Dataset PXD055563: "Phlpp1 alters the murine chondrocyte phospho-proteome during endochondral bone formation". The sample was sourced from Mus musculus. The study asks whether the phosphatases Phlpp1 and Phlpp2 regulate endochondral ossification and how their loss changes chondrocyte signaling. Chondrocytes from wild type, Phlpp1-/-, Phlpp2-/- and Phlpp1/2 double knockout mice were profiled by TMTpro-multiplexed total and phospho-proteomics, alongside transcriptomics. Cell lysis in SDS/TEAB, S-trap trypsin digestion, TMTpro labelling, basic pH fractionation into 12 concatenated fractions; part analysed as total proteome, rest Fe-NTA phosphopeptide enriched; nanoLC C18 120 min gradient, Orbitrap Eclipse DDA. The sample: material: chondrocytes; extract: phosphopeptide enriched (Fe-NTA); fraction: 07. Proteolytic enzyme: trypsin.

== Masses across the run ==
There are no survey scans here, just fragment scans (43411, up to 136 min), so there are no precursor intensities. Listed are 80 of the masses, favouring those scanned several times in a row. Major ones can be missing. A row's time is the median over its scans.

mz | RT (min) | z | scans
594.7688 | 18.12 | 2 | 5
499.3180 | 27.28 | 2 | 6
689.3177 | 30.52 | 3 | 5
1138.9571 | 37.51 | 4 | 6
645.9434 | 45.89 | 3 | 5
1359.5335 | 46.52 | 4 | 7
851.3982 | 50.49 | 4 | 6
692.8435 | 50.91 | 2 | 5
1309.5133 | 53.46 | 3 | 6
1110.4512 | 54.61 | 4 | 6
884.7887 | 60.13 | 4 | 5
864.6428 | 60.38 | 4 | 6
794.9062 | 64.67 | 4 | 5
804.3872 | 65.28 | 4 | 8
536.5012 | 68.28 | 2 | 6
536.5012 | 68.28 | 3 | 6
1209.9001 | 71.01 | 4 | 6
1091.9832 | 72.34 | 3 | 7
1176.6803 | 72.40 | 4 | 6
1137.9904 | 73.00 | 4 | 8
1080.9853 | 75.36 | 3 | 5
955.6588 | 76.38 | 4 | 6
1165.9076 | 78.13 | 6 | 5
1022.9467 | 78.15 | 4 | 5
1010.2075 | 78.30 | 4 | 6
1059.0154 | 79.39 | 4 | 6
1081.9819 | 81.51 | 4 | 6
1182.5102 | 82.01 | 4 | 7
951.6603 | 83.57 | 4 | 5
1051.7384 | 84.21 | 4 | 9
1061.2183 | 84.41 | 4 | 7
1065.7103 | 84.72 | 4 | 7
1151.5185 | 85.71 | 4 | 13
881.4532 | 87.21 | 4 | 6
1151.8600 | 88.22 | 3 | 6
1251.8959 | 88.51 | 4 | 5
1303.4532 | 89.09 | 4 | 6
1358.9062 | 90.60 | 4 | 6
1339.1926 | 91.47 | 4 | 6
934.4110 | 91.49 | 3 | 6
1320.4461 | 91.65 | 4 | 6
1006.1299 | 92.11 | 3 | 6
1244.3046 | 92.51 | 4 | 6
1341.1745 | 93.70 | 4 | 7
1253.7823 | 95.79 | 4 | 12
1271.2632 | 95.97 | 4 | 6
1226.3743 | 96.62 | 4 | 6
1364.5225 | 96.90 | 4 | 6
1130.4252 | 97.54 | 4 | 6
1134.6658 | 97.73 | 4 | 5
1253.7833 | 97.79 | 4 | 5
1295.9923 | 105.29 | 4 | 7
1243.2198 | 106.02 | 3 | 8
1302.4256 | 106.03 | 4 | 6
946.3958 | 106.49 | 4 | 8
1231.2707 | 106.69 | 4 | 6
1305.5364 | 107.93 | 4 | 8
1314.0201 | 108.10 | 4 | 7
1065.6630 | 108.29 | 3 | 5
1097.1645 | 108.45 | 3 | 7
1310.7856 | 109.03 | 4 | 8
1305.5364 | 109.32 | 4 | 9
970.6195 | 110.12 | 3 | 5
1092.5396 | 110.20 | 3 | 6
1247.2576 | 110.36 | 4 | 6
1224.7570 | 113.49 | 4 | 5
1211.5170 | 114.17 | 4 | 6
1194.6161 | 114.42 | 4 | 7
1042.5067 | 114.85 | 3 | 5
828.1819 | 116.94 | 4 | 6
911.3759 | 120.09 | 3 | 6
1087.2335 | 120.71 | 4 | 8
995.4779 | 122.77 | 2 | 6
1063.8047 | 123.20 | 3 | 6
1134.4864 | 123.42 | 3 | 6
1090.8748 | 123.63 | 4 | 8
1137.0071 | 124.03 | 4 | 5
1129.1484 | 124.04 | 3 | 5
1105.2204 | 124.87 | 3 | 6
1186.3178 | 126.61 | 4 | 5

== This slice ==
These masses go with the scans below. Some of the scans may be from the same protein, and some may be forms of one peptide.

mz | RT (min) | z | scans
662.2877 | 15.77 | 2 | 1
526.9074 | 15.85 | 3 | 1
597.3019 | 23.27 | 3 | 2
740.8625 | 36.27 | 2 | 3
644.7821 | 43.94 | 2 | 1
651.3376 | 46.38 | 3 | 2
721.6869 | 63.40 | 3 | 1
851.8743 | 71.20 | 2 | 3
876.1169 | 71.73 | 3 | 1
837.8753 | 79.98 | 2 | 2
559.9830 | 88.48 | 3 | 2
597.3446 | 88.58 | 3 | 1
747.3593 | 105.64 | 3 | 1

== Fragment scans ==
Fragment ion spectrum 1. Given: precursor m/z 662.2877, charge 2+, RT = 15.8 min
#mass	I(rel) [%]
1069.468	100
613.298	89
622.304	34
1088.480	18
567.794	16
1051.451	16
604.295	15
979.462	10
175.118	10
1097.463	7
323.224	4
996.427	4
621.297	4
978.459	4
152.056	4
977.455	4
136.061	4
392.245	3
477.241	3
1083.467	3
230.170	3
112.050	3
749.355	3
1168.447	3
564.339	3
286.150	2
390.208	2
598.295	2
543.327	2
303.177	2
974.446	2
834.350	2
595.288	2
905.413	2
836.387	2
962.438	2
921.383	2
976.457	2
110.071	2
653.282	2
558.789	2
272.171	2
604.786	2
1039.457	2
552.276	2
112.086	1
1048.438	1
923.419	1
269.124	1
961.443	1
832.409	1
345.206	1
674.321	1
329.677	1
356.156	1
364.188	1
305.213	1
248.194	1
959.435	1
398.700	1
Peaks accounted for: 175.118 = y1 +R; 303.177 = y2 +Q; 390.208 = y3 +S; 477.241 = y4 +S; 392.245 = b1 +[+304.2071]-S; 552.276 = b2 +C[+57.0215]; 286.150 = y2-NH3; 674.321 = y6-H3PO4; 834.350 = y7-H3PO4; 621.297 = b3-H3PO4; 749.355 = b4-H3PO4; 836.387 = b5-H3PO4; 923.419 = b6-H3PO4; 613.298 = prec-H3PO4++; 653.282 = prec-H2O++; 112.086 = Imm-R-NH3; 305.213 = whole tag
Best candidate: [+304.2071]-SC[+57.0215]S[+79.9663]QSSQR
ID confidence: probable
Not ruled out: nothing close

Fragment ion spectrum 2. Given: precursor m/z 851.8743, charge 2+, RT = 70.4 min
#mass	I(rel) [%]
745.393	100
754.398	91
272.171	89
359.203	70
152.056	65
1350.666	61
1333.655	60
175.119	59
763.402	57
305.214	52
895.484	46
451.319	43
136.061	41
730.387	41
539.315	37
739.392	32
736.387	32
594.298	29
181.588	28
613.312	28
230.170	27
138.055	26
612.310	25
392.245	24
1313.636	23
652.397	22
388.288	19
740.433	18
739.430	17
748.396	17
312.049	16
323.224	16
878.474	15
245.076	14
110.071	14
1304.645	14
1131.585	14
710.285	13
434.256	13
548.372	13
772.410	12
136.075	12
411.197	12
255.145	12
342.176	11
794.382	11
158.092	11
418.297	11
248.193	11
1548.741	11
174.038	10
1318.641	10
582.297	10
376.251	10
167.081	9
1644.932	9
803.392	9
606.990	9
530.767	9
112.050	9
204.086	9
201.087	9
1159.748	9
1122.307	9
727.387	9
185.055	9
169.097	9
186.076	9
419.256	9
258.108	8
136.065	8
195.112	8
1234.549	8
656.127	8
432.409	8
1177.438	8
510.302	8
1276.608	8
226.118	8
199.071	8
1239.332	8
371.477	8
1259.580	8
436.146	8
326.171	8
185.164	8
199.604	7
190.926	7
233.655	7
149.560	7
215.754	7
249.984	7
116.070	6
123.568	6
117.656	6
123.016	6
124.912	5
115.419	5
Peaks accounted for: 175.119 = y1 +R; 359.203 = y3 +PS; 710.285 = y6 +PSS[+79.9663]; 392.245 = b1 +[+304.2071]-S; 539.315 = b2 +F; 652.397 = b3 +I; 739.430 = b4 +S; 158.092 = y1-NH3; 342.176 = y3-NH3; 612.310 = y6-H3PO4; 895.484 = b6-H3PO4; 305.214 = whole tag
Best candidate: [+304.2071]-SFISSS[+79.9663]PSS[+79.9663]PSR
ID confidence: favoured
Not ruled out: [+304.2071]-SFISS[+79.9663]SPSS[+79.9663]PSR, outside chance; [+304.2071]-SFISSS[+79.9663]PS[+79.9663]SPSR, outside chance

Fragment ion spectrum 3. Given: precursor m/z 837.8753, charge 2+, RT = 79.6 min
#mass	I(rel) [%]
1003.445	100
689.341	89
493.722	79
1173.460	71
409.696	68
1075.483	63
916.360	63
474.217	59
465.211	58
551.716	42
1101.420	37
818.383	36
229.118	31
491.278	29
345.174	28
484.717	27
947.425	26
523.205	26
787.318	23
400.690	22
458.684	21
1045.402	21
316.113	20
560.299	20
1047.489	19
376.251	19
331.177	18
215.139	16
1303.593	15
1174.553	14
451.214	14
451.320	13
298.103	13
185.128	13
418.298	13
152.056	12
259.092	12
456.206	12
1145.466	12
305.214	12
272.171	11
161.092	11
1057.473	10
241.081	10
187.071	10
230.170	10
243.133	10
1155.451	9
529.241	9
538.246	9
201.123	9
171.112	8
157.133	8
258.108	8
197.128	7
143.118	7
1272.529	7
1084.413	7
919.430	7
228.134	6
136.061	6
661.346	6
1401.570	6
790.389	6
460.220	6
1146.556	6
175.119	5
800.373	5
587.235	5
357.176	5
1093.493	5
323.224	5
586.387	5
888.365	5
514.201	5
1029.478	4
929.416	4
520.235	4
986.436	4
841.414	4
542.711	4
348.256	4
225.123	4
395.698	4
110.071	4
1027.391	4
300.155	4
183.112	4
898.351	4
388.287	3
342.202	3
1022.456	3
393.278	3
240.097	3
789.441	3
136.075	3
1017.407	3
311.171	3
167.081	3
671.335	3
Peaks accounted for: 161.092 = y2 +AA; 376.251 = b1 +[+304.2071]-A; 491.278 = b2 +D; 787.318 = b4 +S[+79.9663]E; 916.360 = b5 +E; 1045.402 = b6 +E; 1173.460 = b8 +GA; 1272.529 = b9 +V; 1401.570 = b10 +E; 560.299 = b3-H3PO4; 689.341 = b4-H3PO4; 818.383 = b5-H3PO4; 898.351 = b5-H2O; 947.425 = b6-H3PO4; 1027.391 = b6-H2O; 1084.413 = b7-H2O; 1075.483 = b8-H3PO4; 1155.451 = b8-H2O; 1174.553 = b9-H3PO4; 1303.593 = b10-H3PO4; 348.256 = a1; 888.365 = a5; 1017.407 = a6; 1145.466 = a8; 228.134 = int(GAV); 240.097 = int(EGA-H2O); 258.108 = int(EGA); 298.103 = int(EEG-H2O); 300.155 = int(AVE); 316.113 = int(EEG); 342.202 = int(VEL); 357.176 = int(EGAV); 305.214 = whole tag
Best candidate: [+304.2071]-ADS[+79.9663]EEEGAVELAA
ID confidence: secure
Not ruled out: nothing close

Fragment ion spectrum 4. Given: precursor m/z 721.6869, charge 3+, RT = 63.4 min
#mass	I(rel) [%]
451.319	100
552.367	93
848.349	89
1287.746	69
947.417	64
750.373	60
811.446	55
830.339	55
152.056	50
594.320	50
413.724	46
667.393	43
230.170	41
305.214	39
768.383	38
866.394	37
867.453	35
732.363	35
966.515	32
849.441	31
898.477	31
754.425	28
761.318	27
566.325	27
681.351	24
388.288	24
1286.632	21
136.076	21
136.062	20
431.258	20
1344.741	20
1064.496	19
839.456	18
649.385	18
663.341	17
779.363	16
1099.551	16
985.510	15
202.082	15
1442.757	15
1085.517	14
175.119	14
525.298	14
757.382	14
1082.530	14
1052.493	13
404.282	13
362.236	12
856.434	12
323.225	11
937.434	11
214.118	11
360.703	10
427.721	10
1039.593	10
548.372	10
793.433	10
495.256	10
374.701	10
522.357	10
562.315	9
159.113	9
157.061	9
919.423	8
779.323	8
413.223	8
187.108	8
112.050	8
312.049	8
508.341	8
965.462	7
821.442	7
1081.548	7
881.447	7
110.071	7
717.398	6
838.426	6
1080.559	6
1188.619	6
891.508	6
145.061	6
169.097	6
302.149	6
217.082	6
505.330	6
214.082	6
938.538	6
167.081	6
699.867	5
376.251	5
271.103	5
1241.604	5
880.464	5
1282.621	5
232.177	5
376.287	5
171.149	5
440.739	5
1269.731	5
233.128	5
Peaks accounted for: 451.319 = y1 +K[+304.2071]; 552.367 = y2 +T; 667.393 = y3 +D; 754.425 = y4 +S; 811.446 = y5 +G; 898.477 = y6 +S; 985.510 = y7 +S; 1099.551 = y8 +N; 362.236 = b1 +[+304.2071]-G; 779.323 = b4 +S[+79.9663]YS; 1064.496 = b7 +SVV; 649.385 = y3-H2O; 793.433 = y5-H2O; 880.464 = y6-H2O; 881.447 = y6-NH3; 440.739 = y6-H2O++; 1081.548 = y8-H2O; 1082.530 = y8-NH3; 431.258 = b2-H3PO4; 594.320 = b3-H3PO4; 681.351 = b4-H3PO4; 761.318 = b4-H2O; 768.383 = b5-H3PO4; 848.349 = b5-H2O; 867.453 = b6-H3PO4; 947.417 = b6-H2O; 966.515 = b7-H3PO4; 1080.559 = b8-H3PO4; 145.061 = int(SG); 159.113 = int(SV-CO); 169.097 = int(SV-H2O); 187.108 = int(SV); 202.082 = int(NS); 214.118 = int(VN); 217.082 = int(DT); 136.076 = Imm-Y; 305.214 = whole tag
Best candidate: [+304.2071]-GS[+79.9663]YSSVVNSSGSDTK[+304.2071]
ID confidence: secure
Not ruled out: nothing close

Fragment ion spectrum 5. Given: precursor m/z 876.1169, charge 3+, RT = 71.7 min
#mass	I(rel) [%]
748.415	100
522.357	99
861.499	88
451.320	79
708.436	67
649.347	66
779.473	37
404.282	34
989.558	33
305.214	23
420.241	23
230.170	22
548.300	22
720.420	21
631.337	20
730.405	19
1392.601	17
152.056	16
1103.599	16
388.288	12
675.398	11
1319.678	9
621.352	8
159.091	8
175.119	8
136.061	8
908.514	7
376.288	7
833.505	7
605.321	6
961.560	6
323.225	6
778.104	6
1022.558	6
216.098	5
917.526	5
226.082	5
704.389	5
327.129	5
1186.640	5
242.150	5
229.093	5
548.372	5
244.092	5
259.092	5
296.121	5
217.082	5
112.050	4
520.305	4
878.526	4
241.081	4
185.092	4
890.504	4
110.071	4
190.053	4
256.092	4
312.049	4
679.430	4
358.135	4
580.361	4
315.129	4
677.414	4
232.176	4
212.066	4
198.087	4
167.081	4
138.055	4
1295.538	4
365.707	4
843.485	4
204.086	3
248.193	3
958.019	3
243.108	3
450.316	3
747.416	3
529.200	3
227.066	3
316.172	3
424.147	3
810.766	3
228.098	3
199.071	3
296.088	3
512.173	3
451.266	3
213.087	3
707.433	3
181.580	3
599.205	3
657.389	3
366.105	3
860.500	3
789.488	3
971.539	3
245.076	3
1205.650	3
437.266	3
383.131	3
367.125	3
Peaks accounted for: 451.320 = y1 +K[+304.2071]; 522.357 = y2 +A; 708.436 = y3 +W; 779.473 = y4 +A; 908.514 = y5 +E; 1022.558 = y6 +N; 420.241 = b1 +[+304.2071]-D; 548.300 = b2 +Q; 649.347 = b3 +T; 748.415 = b4 +V; 861.499 = b5 +I; 989.558 = b6 +Q; 1103.599 = b7 +N; 1319.678 = b9 +TD; 890.504 = y5-H2O; 631.337 = b3-H2O; 730.405 = b4-H2O; 843.485 = b5-H2O; 971.539 = b6-H2O; 1186.640 = b8-H2O; 520.305 = a2; 621.352 = a3; 720.420 = a4; 833.505 = a5; 961.560 = a6; 198.087 = int(NT-H2O); 199.071 = int(TD-H2O); 216.098 = int(NT); 217.082 = int(TD); 226.082 = int(NE-H2O); 229.093 = int(NN); 242.150 = int(IQ); 243.108 = int(QN); 244.092 = int(NE); 315.129 = int(NEA); 358.135 = int(NNE); 159.091 = Imm-W; 305.214 = whole tag
Best candidate: [+304.2071]-DQTVIQNTDGNNNEAWAK[+304.2071]
ID confidence: secure
Not ruled out: nothing close

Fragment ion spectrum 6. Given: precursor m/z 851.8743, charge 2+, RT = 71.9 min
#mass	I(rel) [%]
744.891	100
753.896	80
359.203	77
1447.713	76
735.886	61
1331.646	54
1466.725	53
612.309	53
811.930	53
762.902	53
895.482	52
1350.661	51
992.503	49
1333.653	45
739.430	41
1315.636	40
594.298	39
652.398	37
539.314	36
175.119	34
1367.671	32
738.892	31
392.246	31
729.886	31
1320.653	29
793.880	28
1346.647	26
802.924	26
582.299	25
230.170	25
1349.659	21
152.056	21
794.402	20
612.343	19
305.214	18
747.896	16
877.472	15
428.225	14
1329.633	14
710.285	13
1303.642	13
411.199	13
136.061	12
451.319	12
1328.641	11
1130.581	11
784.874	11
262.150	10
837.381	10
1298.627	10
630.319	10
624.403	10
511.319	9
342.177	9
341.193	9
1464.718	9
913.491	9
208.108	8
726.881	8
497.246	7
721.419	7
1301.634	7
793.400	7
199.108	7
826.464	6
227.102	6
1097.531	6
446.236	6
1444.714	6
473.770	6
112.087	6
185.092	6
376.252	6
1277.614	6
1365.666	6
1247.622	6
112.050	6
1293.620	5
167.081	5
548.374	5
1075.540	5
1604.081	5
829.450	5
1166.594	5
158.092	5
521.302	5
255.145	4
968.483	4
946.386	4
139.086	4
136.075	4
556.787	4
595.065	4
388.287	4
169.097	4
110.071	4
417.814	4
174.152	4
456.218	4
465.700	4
Peaks accounted for: 175.119 = y1 +R; 262.150 = y2 +S; 359.203 = y3 +P; 710.285 = y6 +PSS[+79.9663]; 392.246 = b1 +[+304.2071]-S; 539.314 = b2 +F; 652.398 = b3 +I; 739.430 = b4 +S; 826.464 = b5 +S; 158.092 = y1-NH3; 341.193 = y3-H2O; 342.177 = y3-NH3; 428.225 = y4-H3PO4; 612.309 = y6-H3PO4; 521.302 = b2-H2O; 721.419 = b4-H2O; 895.482 = b6-H3PO4; 511.319 = a2; 624.403 = a3; 112.087 = Imm-R-NH3; 305.214 = whole tag
Best candidate: [+304.2071]-SFISSS[+79.9663]PSS[+79.9663]PSR
ID confidence: favoured
Not ruled out: [+304.2071]-SFISSS[+79.9663]PS[+79.9663]SPSR, outside chance

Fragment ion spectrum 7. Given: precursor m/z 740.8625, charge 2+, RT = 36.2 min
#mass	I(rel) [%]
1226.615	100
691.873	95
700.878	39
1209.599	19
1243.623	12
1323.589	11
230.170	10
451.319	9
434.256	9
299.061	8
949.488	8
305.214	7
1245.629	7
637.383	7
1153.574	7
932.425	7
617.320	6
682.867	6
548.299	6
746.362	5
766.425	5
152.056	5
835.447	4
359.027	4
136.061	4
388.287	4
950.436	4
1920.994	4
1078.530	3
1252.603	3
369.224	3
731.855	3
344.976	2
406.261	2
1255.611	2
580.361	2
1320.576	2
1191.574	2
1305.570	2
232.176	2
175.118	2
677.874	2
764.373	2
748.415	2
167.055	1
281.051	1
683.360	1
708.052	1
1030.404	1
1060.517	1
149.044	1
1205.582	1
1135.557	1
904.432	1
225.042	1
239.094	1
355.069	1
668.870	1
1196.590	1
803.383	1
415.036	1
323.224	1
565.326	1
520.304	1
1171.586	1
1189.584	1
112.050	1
Peaks accounted for: 451.319 = y1 +K[+304.2071]; 580.361 = y2 +E; 637.383 = y3 +G; 766.425 = y4 +E; 434.256 = b1 +[+304.2071]-E; 548.299 = b2 +N; 1030.404 = b6; 748.415 = y4-H2O; 835.447 = y5-H3PO4; 949.488 = y6-H3PO4; 617.320 = b3-H3PO4; 746.362 = b4-H3PO4; 803.383 = b5-H3PO4; 932.425 = b6-H3PO4; 406.261 = a1; 520.304 = a2; 691.873 = prec-H3PO4++; 731.855 = prec-H2O++; 305.214 = whole tag
Best candidate: [+304.2071]-ENS[+79.9663]EGEK[+304.2071]
ID confidence: secure
Not ruled out: nothing close

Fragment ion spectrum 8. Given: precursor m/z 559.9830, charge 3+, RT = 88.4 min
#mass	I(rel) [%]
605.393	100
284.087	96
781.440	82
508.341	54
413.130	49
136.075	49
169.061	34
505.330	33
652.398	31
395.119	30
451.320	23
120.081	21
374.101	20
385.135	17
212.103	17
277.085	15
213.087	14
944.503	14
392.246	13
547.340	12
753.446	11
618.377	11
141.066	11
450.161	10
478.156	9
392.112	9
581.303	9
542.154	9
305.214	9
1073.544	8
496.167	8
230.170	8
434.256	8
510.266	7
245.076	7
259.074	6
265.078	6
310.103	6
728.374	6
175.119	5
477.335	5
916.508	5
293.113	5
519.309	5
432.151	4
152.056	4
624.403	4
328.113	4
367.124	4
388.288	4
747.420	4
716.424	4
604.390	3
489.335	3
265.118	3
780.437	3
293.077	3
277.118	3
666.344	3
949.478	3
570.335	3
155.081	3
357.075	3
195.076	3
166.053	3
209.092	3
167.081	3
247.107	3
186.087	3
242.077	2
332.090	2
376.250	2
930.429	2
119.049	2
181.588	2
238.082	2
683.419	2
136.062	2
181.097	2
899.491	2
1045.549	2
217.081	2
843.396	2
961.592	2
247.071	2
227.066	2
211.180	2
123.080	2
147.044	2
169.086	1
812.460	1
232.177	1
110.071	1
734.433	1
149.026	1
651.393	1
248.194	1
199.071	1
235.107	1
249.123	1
Peaks accounted for: 451.320 = y1 +K[+304.2071]; 508.341 = y2 +G; 605.393 = y3 +P; 734.433 = y4 +E; 392.246 = b1 +[+304.2071]-S; 505.330 = b2 +I; 652.398 = b3 +F; 781.440 = b4 +E; 944.503 = b5 +Y; 1073.544 = b6 +E; 716.424 = y4-H2O; 477.335 = a2; 624.403 = a3; 753.446 = a4; 916.508 = a5; 1045.549 = a6; 155.081 = int(PG); 249.123 = int(FE-CO); 265.118 = int(EY-CO); 277.118 = int(FE); 293.113 = int(EY); 120.081 = Imm-F; 136.075 = Imm-Y; 305.214 = whole tag
Best candidate: [+304.2071]-SIFEYEPGK[+304.2071]
ID confidence: secure
Not ruled out: nothing close

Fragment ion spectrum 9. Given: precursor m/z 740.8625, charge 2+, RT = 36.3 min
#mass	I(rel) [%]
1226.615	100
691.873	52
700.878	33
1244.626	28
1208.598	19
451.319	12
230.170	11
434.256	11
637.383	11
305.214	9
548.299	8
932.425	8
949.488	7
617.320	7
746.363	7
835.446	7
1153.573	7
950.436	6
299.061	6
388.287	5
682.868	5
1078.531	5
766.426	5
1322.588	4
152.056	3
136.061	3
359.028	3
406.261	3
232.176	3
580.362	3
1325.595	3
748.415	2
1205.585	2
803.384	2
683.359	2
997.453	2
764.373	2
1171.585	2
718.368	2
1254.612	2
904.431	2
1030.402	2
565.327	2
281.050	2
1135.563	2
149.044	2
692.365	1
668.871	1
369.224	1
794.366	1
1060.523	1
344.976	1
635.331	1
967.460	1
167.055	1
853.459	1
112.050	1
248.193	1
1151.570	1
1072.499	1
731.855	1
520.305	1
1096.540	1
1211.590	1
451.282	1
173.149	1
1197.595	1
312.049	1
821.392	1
The same precursor as scan 7 and at about the same time. The peaks in common include scan 7's b1, b2, b6, y1, y2, y3 and y4.
Peaks accounted for: 451.319 = y1 +K[+304.2071]; 580.362 = y2 +E; 637.383 = y3 +G; 766.426 = y4 +E; 434.256 = b1 +[+304.2071]-E; 548.299 = b2 +N; 1030.402 = b6; 748.415 = y4-H2O; 835.446 = y5-H3PO4; 949.488 = y6-H3PO4; 617.320 = b3-H3PO4; 746.363 = b4-H3PO4; 803.384 = b5-H3PO4; 932.425 = b6-H3PO4; 406.261 = a1; 520.305 = a2; 691.873 = prec-H3PO4++; 731.855 = prec-H2O++; 305.214 = whole tag
Best candidate: [+304.2071]-ENS[+79.9663]EGEK[+304.2071]
ID confidence: secure
Not ruled out: nothing close

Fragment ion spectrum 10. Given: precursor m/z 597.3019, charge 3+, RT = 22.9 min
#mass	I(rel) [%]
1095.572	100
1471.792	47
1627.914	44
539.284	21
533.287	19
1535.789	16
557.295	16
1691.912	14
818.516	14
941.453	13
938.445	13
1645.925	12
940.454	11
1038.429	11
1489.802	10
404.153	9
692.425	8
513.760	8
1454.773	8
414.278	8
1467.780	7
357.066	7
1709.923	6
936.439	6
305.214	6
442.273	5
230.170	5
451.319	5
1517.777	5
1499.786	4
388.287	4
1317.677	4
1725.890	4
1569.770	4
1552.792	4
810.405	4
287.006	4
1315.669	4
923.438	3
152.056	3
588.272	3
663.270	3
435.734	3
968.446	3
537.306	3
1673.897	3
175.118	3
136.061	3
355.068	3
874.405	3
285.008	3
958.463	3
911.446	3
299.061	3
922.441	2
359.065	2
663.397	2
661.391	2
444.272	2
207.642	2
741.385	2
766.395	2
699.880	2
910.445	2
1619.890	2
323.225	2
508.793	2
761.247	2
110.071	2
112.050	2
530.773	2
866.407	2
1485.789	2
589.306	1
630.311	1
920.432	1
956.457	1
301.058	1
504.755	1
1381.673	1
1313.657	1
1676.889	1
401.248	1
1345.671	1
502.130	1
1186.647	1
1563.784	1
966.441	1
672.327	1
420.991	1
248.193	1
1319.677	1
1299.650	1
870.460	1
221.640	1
Peaks accounted for: 451.319 = y1 +K[+304.2071]; 818.516 = y4 +PNR; 442.273 = b1 +[+304.2071]-H; 221.640 = b1++; 589.306 = b2 +M[+15.9949]; 401.248 = y4-NH3++; 444.272 = y5-H3PO4++; 508.793 = y6-H3PO4++; 741.385 = b4-CH4SO; 874.405 = b5-H3PO4; 414.278 = a1; 110.071 = Imm-H; 305.214 = whole tag
Best candidate: [+304.2071]-HM[+15.9949]SES[+79.9663]PNRK[+304.2071]
ID confidence: probable
Not ruled out: nothing close

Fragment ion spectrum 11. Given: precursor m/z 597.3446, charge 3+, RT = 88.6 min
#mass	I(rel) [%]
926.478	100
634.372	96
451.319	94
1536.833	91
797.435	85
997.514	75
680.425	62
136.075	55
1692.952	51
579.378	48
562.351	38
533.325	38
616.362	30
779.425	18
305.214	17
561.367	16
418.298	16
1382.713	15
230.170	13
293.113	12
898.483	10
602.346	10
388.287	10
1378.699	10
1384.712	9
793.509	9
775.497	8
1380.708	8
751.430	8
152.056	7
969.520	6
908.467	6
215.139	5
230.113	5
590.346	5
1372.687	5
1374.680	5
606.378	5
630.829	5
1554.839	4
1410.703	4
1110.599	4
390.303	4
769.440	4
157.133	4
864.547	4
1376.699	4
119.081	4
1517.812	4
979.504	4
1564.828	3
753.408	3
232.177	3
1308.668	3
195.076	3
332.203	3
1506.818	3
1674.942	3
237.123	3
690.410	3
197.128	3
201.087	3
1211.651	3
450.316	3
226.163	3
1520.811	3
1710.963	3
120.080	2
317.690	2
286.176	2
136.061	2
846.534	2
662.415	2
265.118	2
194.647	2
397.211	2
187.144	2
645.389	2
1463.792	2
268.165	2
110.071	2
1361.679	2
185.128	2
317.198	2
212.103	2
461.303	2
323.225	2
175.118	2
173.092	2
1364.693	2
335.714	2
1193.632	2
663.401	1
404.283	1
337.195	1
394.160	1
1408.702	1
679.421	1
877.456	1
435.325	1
Peaks accounted for: 451.319 = y1 +K[+304.2071]; 226.163 = y1++; 579.378 = y2 +Q; 680.425 = y3 +T; 793.509 = y4 +L; 864.547 = y5 +A; 418.298 = b1 +[+304.2071]-L; 533.325 = b2 +D; 634.372 = b3 +T; 797.435 = b4 +Y; 926.478 = b5 +E; 997.514 = b6 +A; 1110.599 = b7 +L; 1211.651 = b8 +T; 561.367 = y2-H2O; 562.351 = y2-NH3; 662.415 = y3-H2O; 663.401 = y3-NH3; 332.203 = y3-NH3++; 775.497 = y4-H2O; 846.534 = y5-H2O; 616.362 = b3-H2O; 779.425 = b4-H2O; 908.467 = b5-H2O; 979.504 = b6-H2O; 1193.632 = b8-H2O; 390.303 = a1; 606.378 = a3; 769.440 = a4; 898.483 = a5; 969.520 = a6; 157.133 = int(AL-CO); 173.092 = int(EA-CO); 185.128 = int(AL); 187.144 = int(LT-CO); 197.128 = int(LT-H2O); 201.087 = int(EA); 212.103 = int(TQ-H2O); 215.139 = int(LT); 230.113 = int(TQ); 237.123 = int(TY-CO); 265.118 = int(TY); 268.165 = int(ALT-H2O); 286.176 = int(ALT); 293.113 = int(YE); 394.160 = int(TYE); 136.075 = Imm-Y; 305.214 = whole tag
Best candidate: [+304.2071]-LDTYEALTQK[+304.2071]
ID confidence: secure
Not ruled out: nothing close

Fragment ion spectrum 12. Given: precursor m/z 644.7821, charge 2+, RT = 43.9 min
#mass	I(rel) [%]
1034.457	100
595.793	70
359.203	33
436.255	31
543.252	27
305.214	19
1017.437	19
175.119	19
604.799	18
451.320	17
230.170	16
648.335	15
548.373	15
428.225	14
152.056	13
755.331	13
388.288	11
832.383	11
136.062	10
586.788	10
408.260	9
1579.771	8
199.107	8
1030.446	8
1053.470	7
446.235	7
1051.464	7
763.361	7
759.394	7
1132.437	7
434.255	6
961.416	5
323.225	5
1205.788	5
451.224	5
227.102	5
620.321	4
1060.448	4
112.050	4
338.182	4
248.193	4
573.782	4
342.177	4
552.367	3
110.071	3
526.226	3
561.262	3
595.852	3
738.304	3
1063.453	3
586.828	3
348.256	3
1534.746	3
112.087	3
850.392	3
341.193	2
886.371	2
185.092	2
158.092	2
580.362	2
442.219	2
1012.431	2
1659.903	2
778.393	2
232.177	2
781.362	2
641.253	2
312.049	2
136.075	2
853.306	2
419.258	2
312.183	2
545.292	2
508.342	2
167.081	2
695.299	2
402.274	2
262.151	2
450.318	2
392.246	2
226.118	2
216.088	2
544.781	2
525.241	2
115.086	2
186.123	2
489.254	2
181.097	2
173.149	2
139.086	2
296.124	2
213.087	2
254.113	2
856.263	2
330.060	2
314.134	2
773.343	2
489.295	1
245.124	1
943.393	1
Peaks accounted for: 175.119 = y1 +R; 262.151 = y2 +S; 359.203 = y3 +P; 853.306 = y7; 436.255 = b1 +[+304.2071]-M; 648.335 = b3 +PD; 763.361 = b4 +D; 158.092 = y1-NH3; 245.124 = y2-NH3; 341.193 = y3-H2O; 342.177 = y3-NH3; 428.225 = y4-H3PO4; 543.252 = y5-H3PO4; 755.331 = y7-H3PO4; 832.383 = b5-H3PO4; 408.260 = a1; 595.793 = prec-H3PO4++; 112.087 = Imm-R-NH3; 305.214 = whole tag
Best candidate: [+304.2071]-MPDDS[+79.9663]PSR
ID confidence: secure
Not ruled out: nothing close

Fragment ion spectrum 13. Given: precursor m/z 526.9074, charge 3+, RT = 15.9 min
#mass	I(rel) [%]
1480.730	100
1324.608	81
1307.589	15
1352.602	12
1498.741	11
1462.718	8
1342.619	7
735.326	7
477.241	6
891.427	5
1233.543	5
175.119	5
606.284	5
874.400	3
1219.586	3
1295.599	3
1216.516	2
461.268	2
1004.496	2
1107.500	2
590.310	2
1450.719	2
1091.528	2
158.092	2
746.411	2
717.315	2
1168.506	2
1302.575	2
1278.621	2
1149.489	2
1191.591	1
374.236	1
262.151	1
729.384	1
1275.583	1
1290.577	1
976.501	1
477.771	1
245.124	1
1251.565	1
Peaks accounted for: 175.119 = y1 +R; 262.151 = y2 +S; 477.241 = y4 +SQ; 606.284 = y5 +E; 735.326 = y6 +E; 891.427 = y7 +R; 1107.500 = y9 +SE; 158.092 = y1-NH3; 245.124 = y2-NH3; 717.315 = y6-H2O; 874.400 = y7-NH3; 461.268 = b2-H3PO4; 590.310 = b3-H3PO4; 746.411 = b4-H3PO4; 1004.496 = b6-H3PO4; 1091.528 = b7-H3PO4; 1219.586 = b8-H3PO4
Best candidate: [+304.2071]-S[+79.9663]SEREESQSR
ID confidence: probable
Not ruled out: [+304.2071]-SS[+79.9663]EREESQSR, outside chance

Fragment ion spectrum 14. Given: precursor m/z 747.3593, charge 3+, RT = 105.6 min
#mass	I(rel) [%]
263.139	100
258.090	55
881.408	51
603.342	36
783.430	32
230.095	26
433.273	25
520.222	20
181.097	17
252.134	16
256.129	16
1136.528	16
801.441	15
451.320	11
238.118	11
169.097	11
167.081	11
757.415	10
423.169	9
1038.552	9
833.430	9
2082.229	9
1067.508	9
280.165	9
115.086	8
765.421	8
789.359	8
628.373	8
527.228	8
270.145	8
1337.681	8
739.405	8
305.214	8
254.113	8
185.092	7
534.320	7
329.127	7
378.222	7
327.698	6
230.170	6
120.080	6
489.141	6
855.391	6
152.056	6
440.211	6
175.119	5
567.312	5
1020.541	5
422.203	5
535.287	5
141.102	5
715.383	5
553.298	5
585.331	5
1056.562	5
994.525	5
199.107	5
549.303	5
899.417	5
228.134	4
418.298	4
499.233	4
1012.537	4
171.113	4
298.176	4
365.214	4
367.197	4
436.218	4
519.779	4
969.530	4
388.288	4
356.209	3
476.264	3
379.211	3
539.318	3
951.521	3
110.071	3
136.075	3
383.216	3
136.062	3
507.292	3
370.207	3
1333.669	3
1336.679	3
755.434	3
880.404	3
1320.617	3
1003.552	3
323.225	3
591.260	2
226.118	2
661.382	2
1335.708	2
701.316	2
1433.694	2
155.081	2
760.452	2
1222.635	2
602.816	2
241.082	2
Peaks accounted for: 263.139 = y2 +PF; 423.169 = y3 +C[+57.0215]; 520.222 = y4 +P; 591.260 = y5 +A; 789.359 = y7 +PT; 433.273 = b1 +[+304.2071]-Q; 534.320 = b2 +T; 701.316 = b3 +S[+79.9663]; 899.417 = b5 +PT; 1067.508 = b7 +PA; 603.342 = b3-H3PO4; 801.441 = b5-H3PO4; 881.408 = b5-H2O; 969.530 = b7-H3PO4; 1056.562 = b8-H3PO4; 1136.528 = b8-H2O; 1320.617 = b10-H2O; 1433.694 = b11-H2O; 238.118 = int(PAS-H2O); 252.134 = int(TPA-H2O); 256.129 = int(PAS); 270.145 = int(TPA); 280.165 = int(PSL-H2O); 298.176 = int(PSL); 329.127 = int(APC[+57.0215]); 367.197 = int(PTPA); 440.211 = int(PASPS); 527.228 = int(PTAPC[+57.0215]); 553.298 = int(PASPSL); 567.312 = int(PSLPTA); 120.080 = Imm-F; 305.214 = whole tag
Best candidate: [+304.2071]-QTS[+79.9663]PTPASPSLPTAPC[+57.0215]PF
ID confidence: secure
Not ruled out: nothing close

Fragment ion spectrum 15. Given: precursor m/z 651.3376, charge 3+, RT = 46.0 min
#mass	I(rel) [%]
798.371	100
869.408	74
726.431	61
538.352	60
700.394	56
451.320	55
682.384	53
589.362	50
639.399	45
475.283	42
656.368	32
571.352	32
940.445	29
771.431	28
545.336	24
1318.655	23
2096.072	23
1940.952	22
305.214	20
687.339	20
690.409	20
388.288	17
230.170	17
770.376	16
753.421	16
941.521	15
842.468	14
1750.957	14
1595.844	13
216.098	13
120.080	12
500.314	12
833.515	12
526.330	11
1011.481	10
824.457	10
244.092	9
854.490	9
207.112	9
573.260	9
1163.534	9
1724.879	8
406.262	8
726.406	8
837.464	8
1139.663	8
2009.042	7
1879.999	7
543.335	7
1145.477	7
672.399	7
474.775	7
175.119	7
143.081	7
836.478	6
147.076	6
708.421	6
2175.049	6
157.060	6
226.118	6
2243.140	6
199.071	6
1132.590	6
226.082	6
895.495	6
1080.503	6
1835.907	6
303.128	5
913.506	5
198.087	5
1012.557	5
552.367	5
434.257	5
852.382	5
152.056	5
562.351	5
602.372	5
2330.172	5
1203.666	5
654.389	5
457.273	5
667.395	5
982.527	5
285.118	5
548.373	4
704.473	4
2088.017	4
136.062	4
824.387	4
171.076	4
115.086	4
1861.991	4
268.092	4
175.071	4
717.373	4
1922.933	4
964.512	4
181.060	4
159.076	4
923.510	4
Peaks accounted for: 451.320 = y1 +K[+304.2071]; 538.352 = y2 +S; 639.399 = y3 +T; 726.431 = y4 +S; 854.490 = y5 +Q; 941.521 = y6 +S; 1012.557 = y7 +A; 406.262 = b1 +[+304.2071]-T; 573.260 = b2 +S[+79.9663]; 798.371 = b4 +PQ; 869.408 = b5 +A; 940.445 = b6 +A; 1011.481 = b7 +A; 708.421 = y4-H2O; 836.478 = y5-H2O; 837.464 = y5-NH3; 923.510 = y6-H2O; 475.283 = b2-H3PO4; 700.394 = b4-H3PO4; 771.431 = b5-H3PO4; 852.382 = b5-NH3; 842.468 = b6-H3PO4; 913.506 = b7-H3PO4; 1080.503 = b8-H2O; 770.376 = a4; 115.086 = int(AA-CO); 143.081 = int(AA); 159.076 = int(AS); 198.087 = int(SQ-H2O); 216.098 = int(SQ); 226.118 = int(PQ); 285.118 = int(SQS-H2O); 303.128 = int(SQS); 305.214 = whole tag
Best candidate: [+304.2071]-TS[+79.9663]PQAAASQSTSK[+304.2071]
ID confidence: secure
Not ruled out: nothing close

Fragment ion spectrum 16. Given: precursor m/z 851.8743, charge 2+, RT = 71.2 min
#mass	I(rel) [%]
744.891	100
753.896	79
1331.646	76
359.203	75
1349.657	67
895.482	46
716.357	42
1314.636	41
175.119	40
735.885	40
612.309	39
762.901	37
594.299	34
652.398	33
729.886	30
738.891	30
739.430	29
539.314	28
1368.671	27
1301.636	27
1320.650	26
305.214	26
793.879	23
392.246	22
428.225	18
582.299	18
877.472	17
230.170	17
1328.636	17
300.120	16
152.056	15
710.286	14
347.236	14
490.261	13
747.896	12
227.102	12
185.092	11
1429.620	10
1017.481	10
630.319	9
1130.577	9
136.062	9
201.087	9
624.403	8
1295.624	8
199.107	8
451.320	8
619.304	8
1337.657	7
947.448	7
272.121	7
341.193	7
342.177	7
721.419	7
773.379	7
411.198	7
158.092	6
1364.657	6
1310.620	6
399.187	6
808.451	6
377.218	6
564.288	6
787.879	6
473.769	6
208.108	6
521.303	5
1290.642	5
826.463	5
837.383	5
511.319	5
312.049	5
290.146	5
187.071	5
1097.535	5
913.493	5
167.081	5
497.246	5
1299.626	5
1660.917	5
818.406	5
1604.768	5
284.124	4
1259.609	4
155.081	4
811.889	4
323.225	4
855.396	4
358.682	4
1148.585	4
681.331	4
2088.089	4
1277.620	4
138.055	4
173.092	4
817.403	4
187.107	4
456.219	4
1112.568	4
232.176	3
Peaks accounted for: 175.119 = y1 +R; 359.203 = y3 +PS; 710.286 = y6 +PSS[+79.9663]; 392.246 = b1 +[+304.2071]-S; 539.314 = b2 +F; 652.398 = b3 +I; 739.430 = b4 +S; 826.463 = b5 +S; 158.092 = y1-NH3; 341.193 = y3-H2O; 342.177 = y3-NH3; 428.225 = y4-H3PO4; 612.309 = y6-H3PO4; 521.303 = b2-H2O; 721.419 = b4-H2O; 808.451 = b5-H2O; 895.482 = b6-H3PO4; 511.319 = a2; 624.403 = a3; 305.214 = whole tag
Best candidate: [+304.2071]-SFISSS[+79.9663]PSS[+79.9663]PSR
ID confidence: probable
Not ruled out: nothing close

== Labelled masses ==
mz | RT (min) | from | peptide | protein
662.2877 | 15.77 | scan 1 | [+304.2071]-SC[+57.0215]S[+79.9663]QSSQR | Tmem131
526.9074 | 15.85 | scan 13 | [+304.2071]-S[+79.9663]SEREESQSR (site uncertain) | Ppig
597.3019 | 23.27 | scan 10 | [+304.2071]-HM[+15.9949]SES[+79.9663]PNRK[+304.2071] | Ppig
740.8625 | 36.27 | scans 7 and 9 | [+304.2071]-ENS[+79.9663]EGEK[+304.2071] | Ppig
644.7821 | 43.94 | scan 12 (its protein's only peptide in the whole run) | [+304.2071]-MPDDS[+79.9663]PSR | Topbp1 (rests on one peptide)
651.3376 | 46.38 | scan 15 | [+304.2071]-TS[+79.9663]PQAAASQSTSK[+304.2071] | Tmem131
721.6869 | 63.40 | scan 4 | [+304.2071]-GS[+79.9663]YSSVVNSSGSDTK[+304.2071] | Tmem131
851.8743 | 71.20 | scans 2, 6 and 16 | [+304.2071]-SFISSS[+79.9663]PSS[+79.9663]PSR | Sorbs2
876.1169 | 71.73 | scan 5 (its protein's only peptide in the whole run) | [+304.2071]-DQTVIQNTDGNNNEAWAK[+304.2071] | TF of Bos taurus, a contaminant (rests on one peptide)
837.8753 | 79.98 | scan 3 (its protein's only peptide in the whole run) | [+304.2071]-ADS[+79.9663]EEEGAVELAA | Dync1i1 (rests on one peptide)
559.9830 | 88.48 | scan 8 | [+304.2071]-SIFEYEPGK[+304.2071] | Sorbs2
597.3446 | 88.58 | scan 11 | [+304.2071]-LDTYEALTQK[+304.2071] | Tfrc
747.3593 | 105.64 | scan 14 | [+304.2071]-QTS[+79.9663]PTPASPSLPTAPC[+57.0215]PF | Tmem131

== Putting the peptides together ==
- Scans 1, 4, 14 and 15: 4 peptides of Transmembrane protein 131 (Tmem131, O70472). These scans cover residues 1243-1255, 1594-1611, 1615-1629 and 1740-1747 of its 1877 residues.
- Scans 2, 6, 8 and 16: 2 peptides of Sorbin and SH3 domain-containing protein 2 (Sorbs2, Q3UTJ2). These scans cover residues 291-299 and 374-385 of its 1180 residues.
- Scans 7, 9, 10 and 13: 3 peptides of Peptidyl-prolyl cis-trans isomerase G (Ppig, A2AR02). These scans cover residues 409-417, 628-637 and 654-660 of its 752 residues.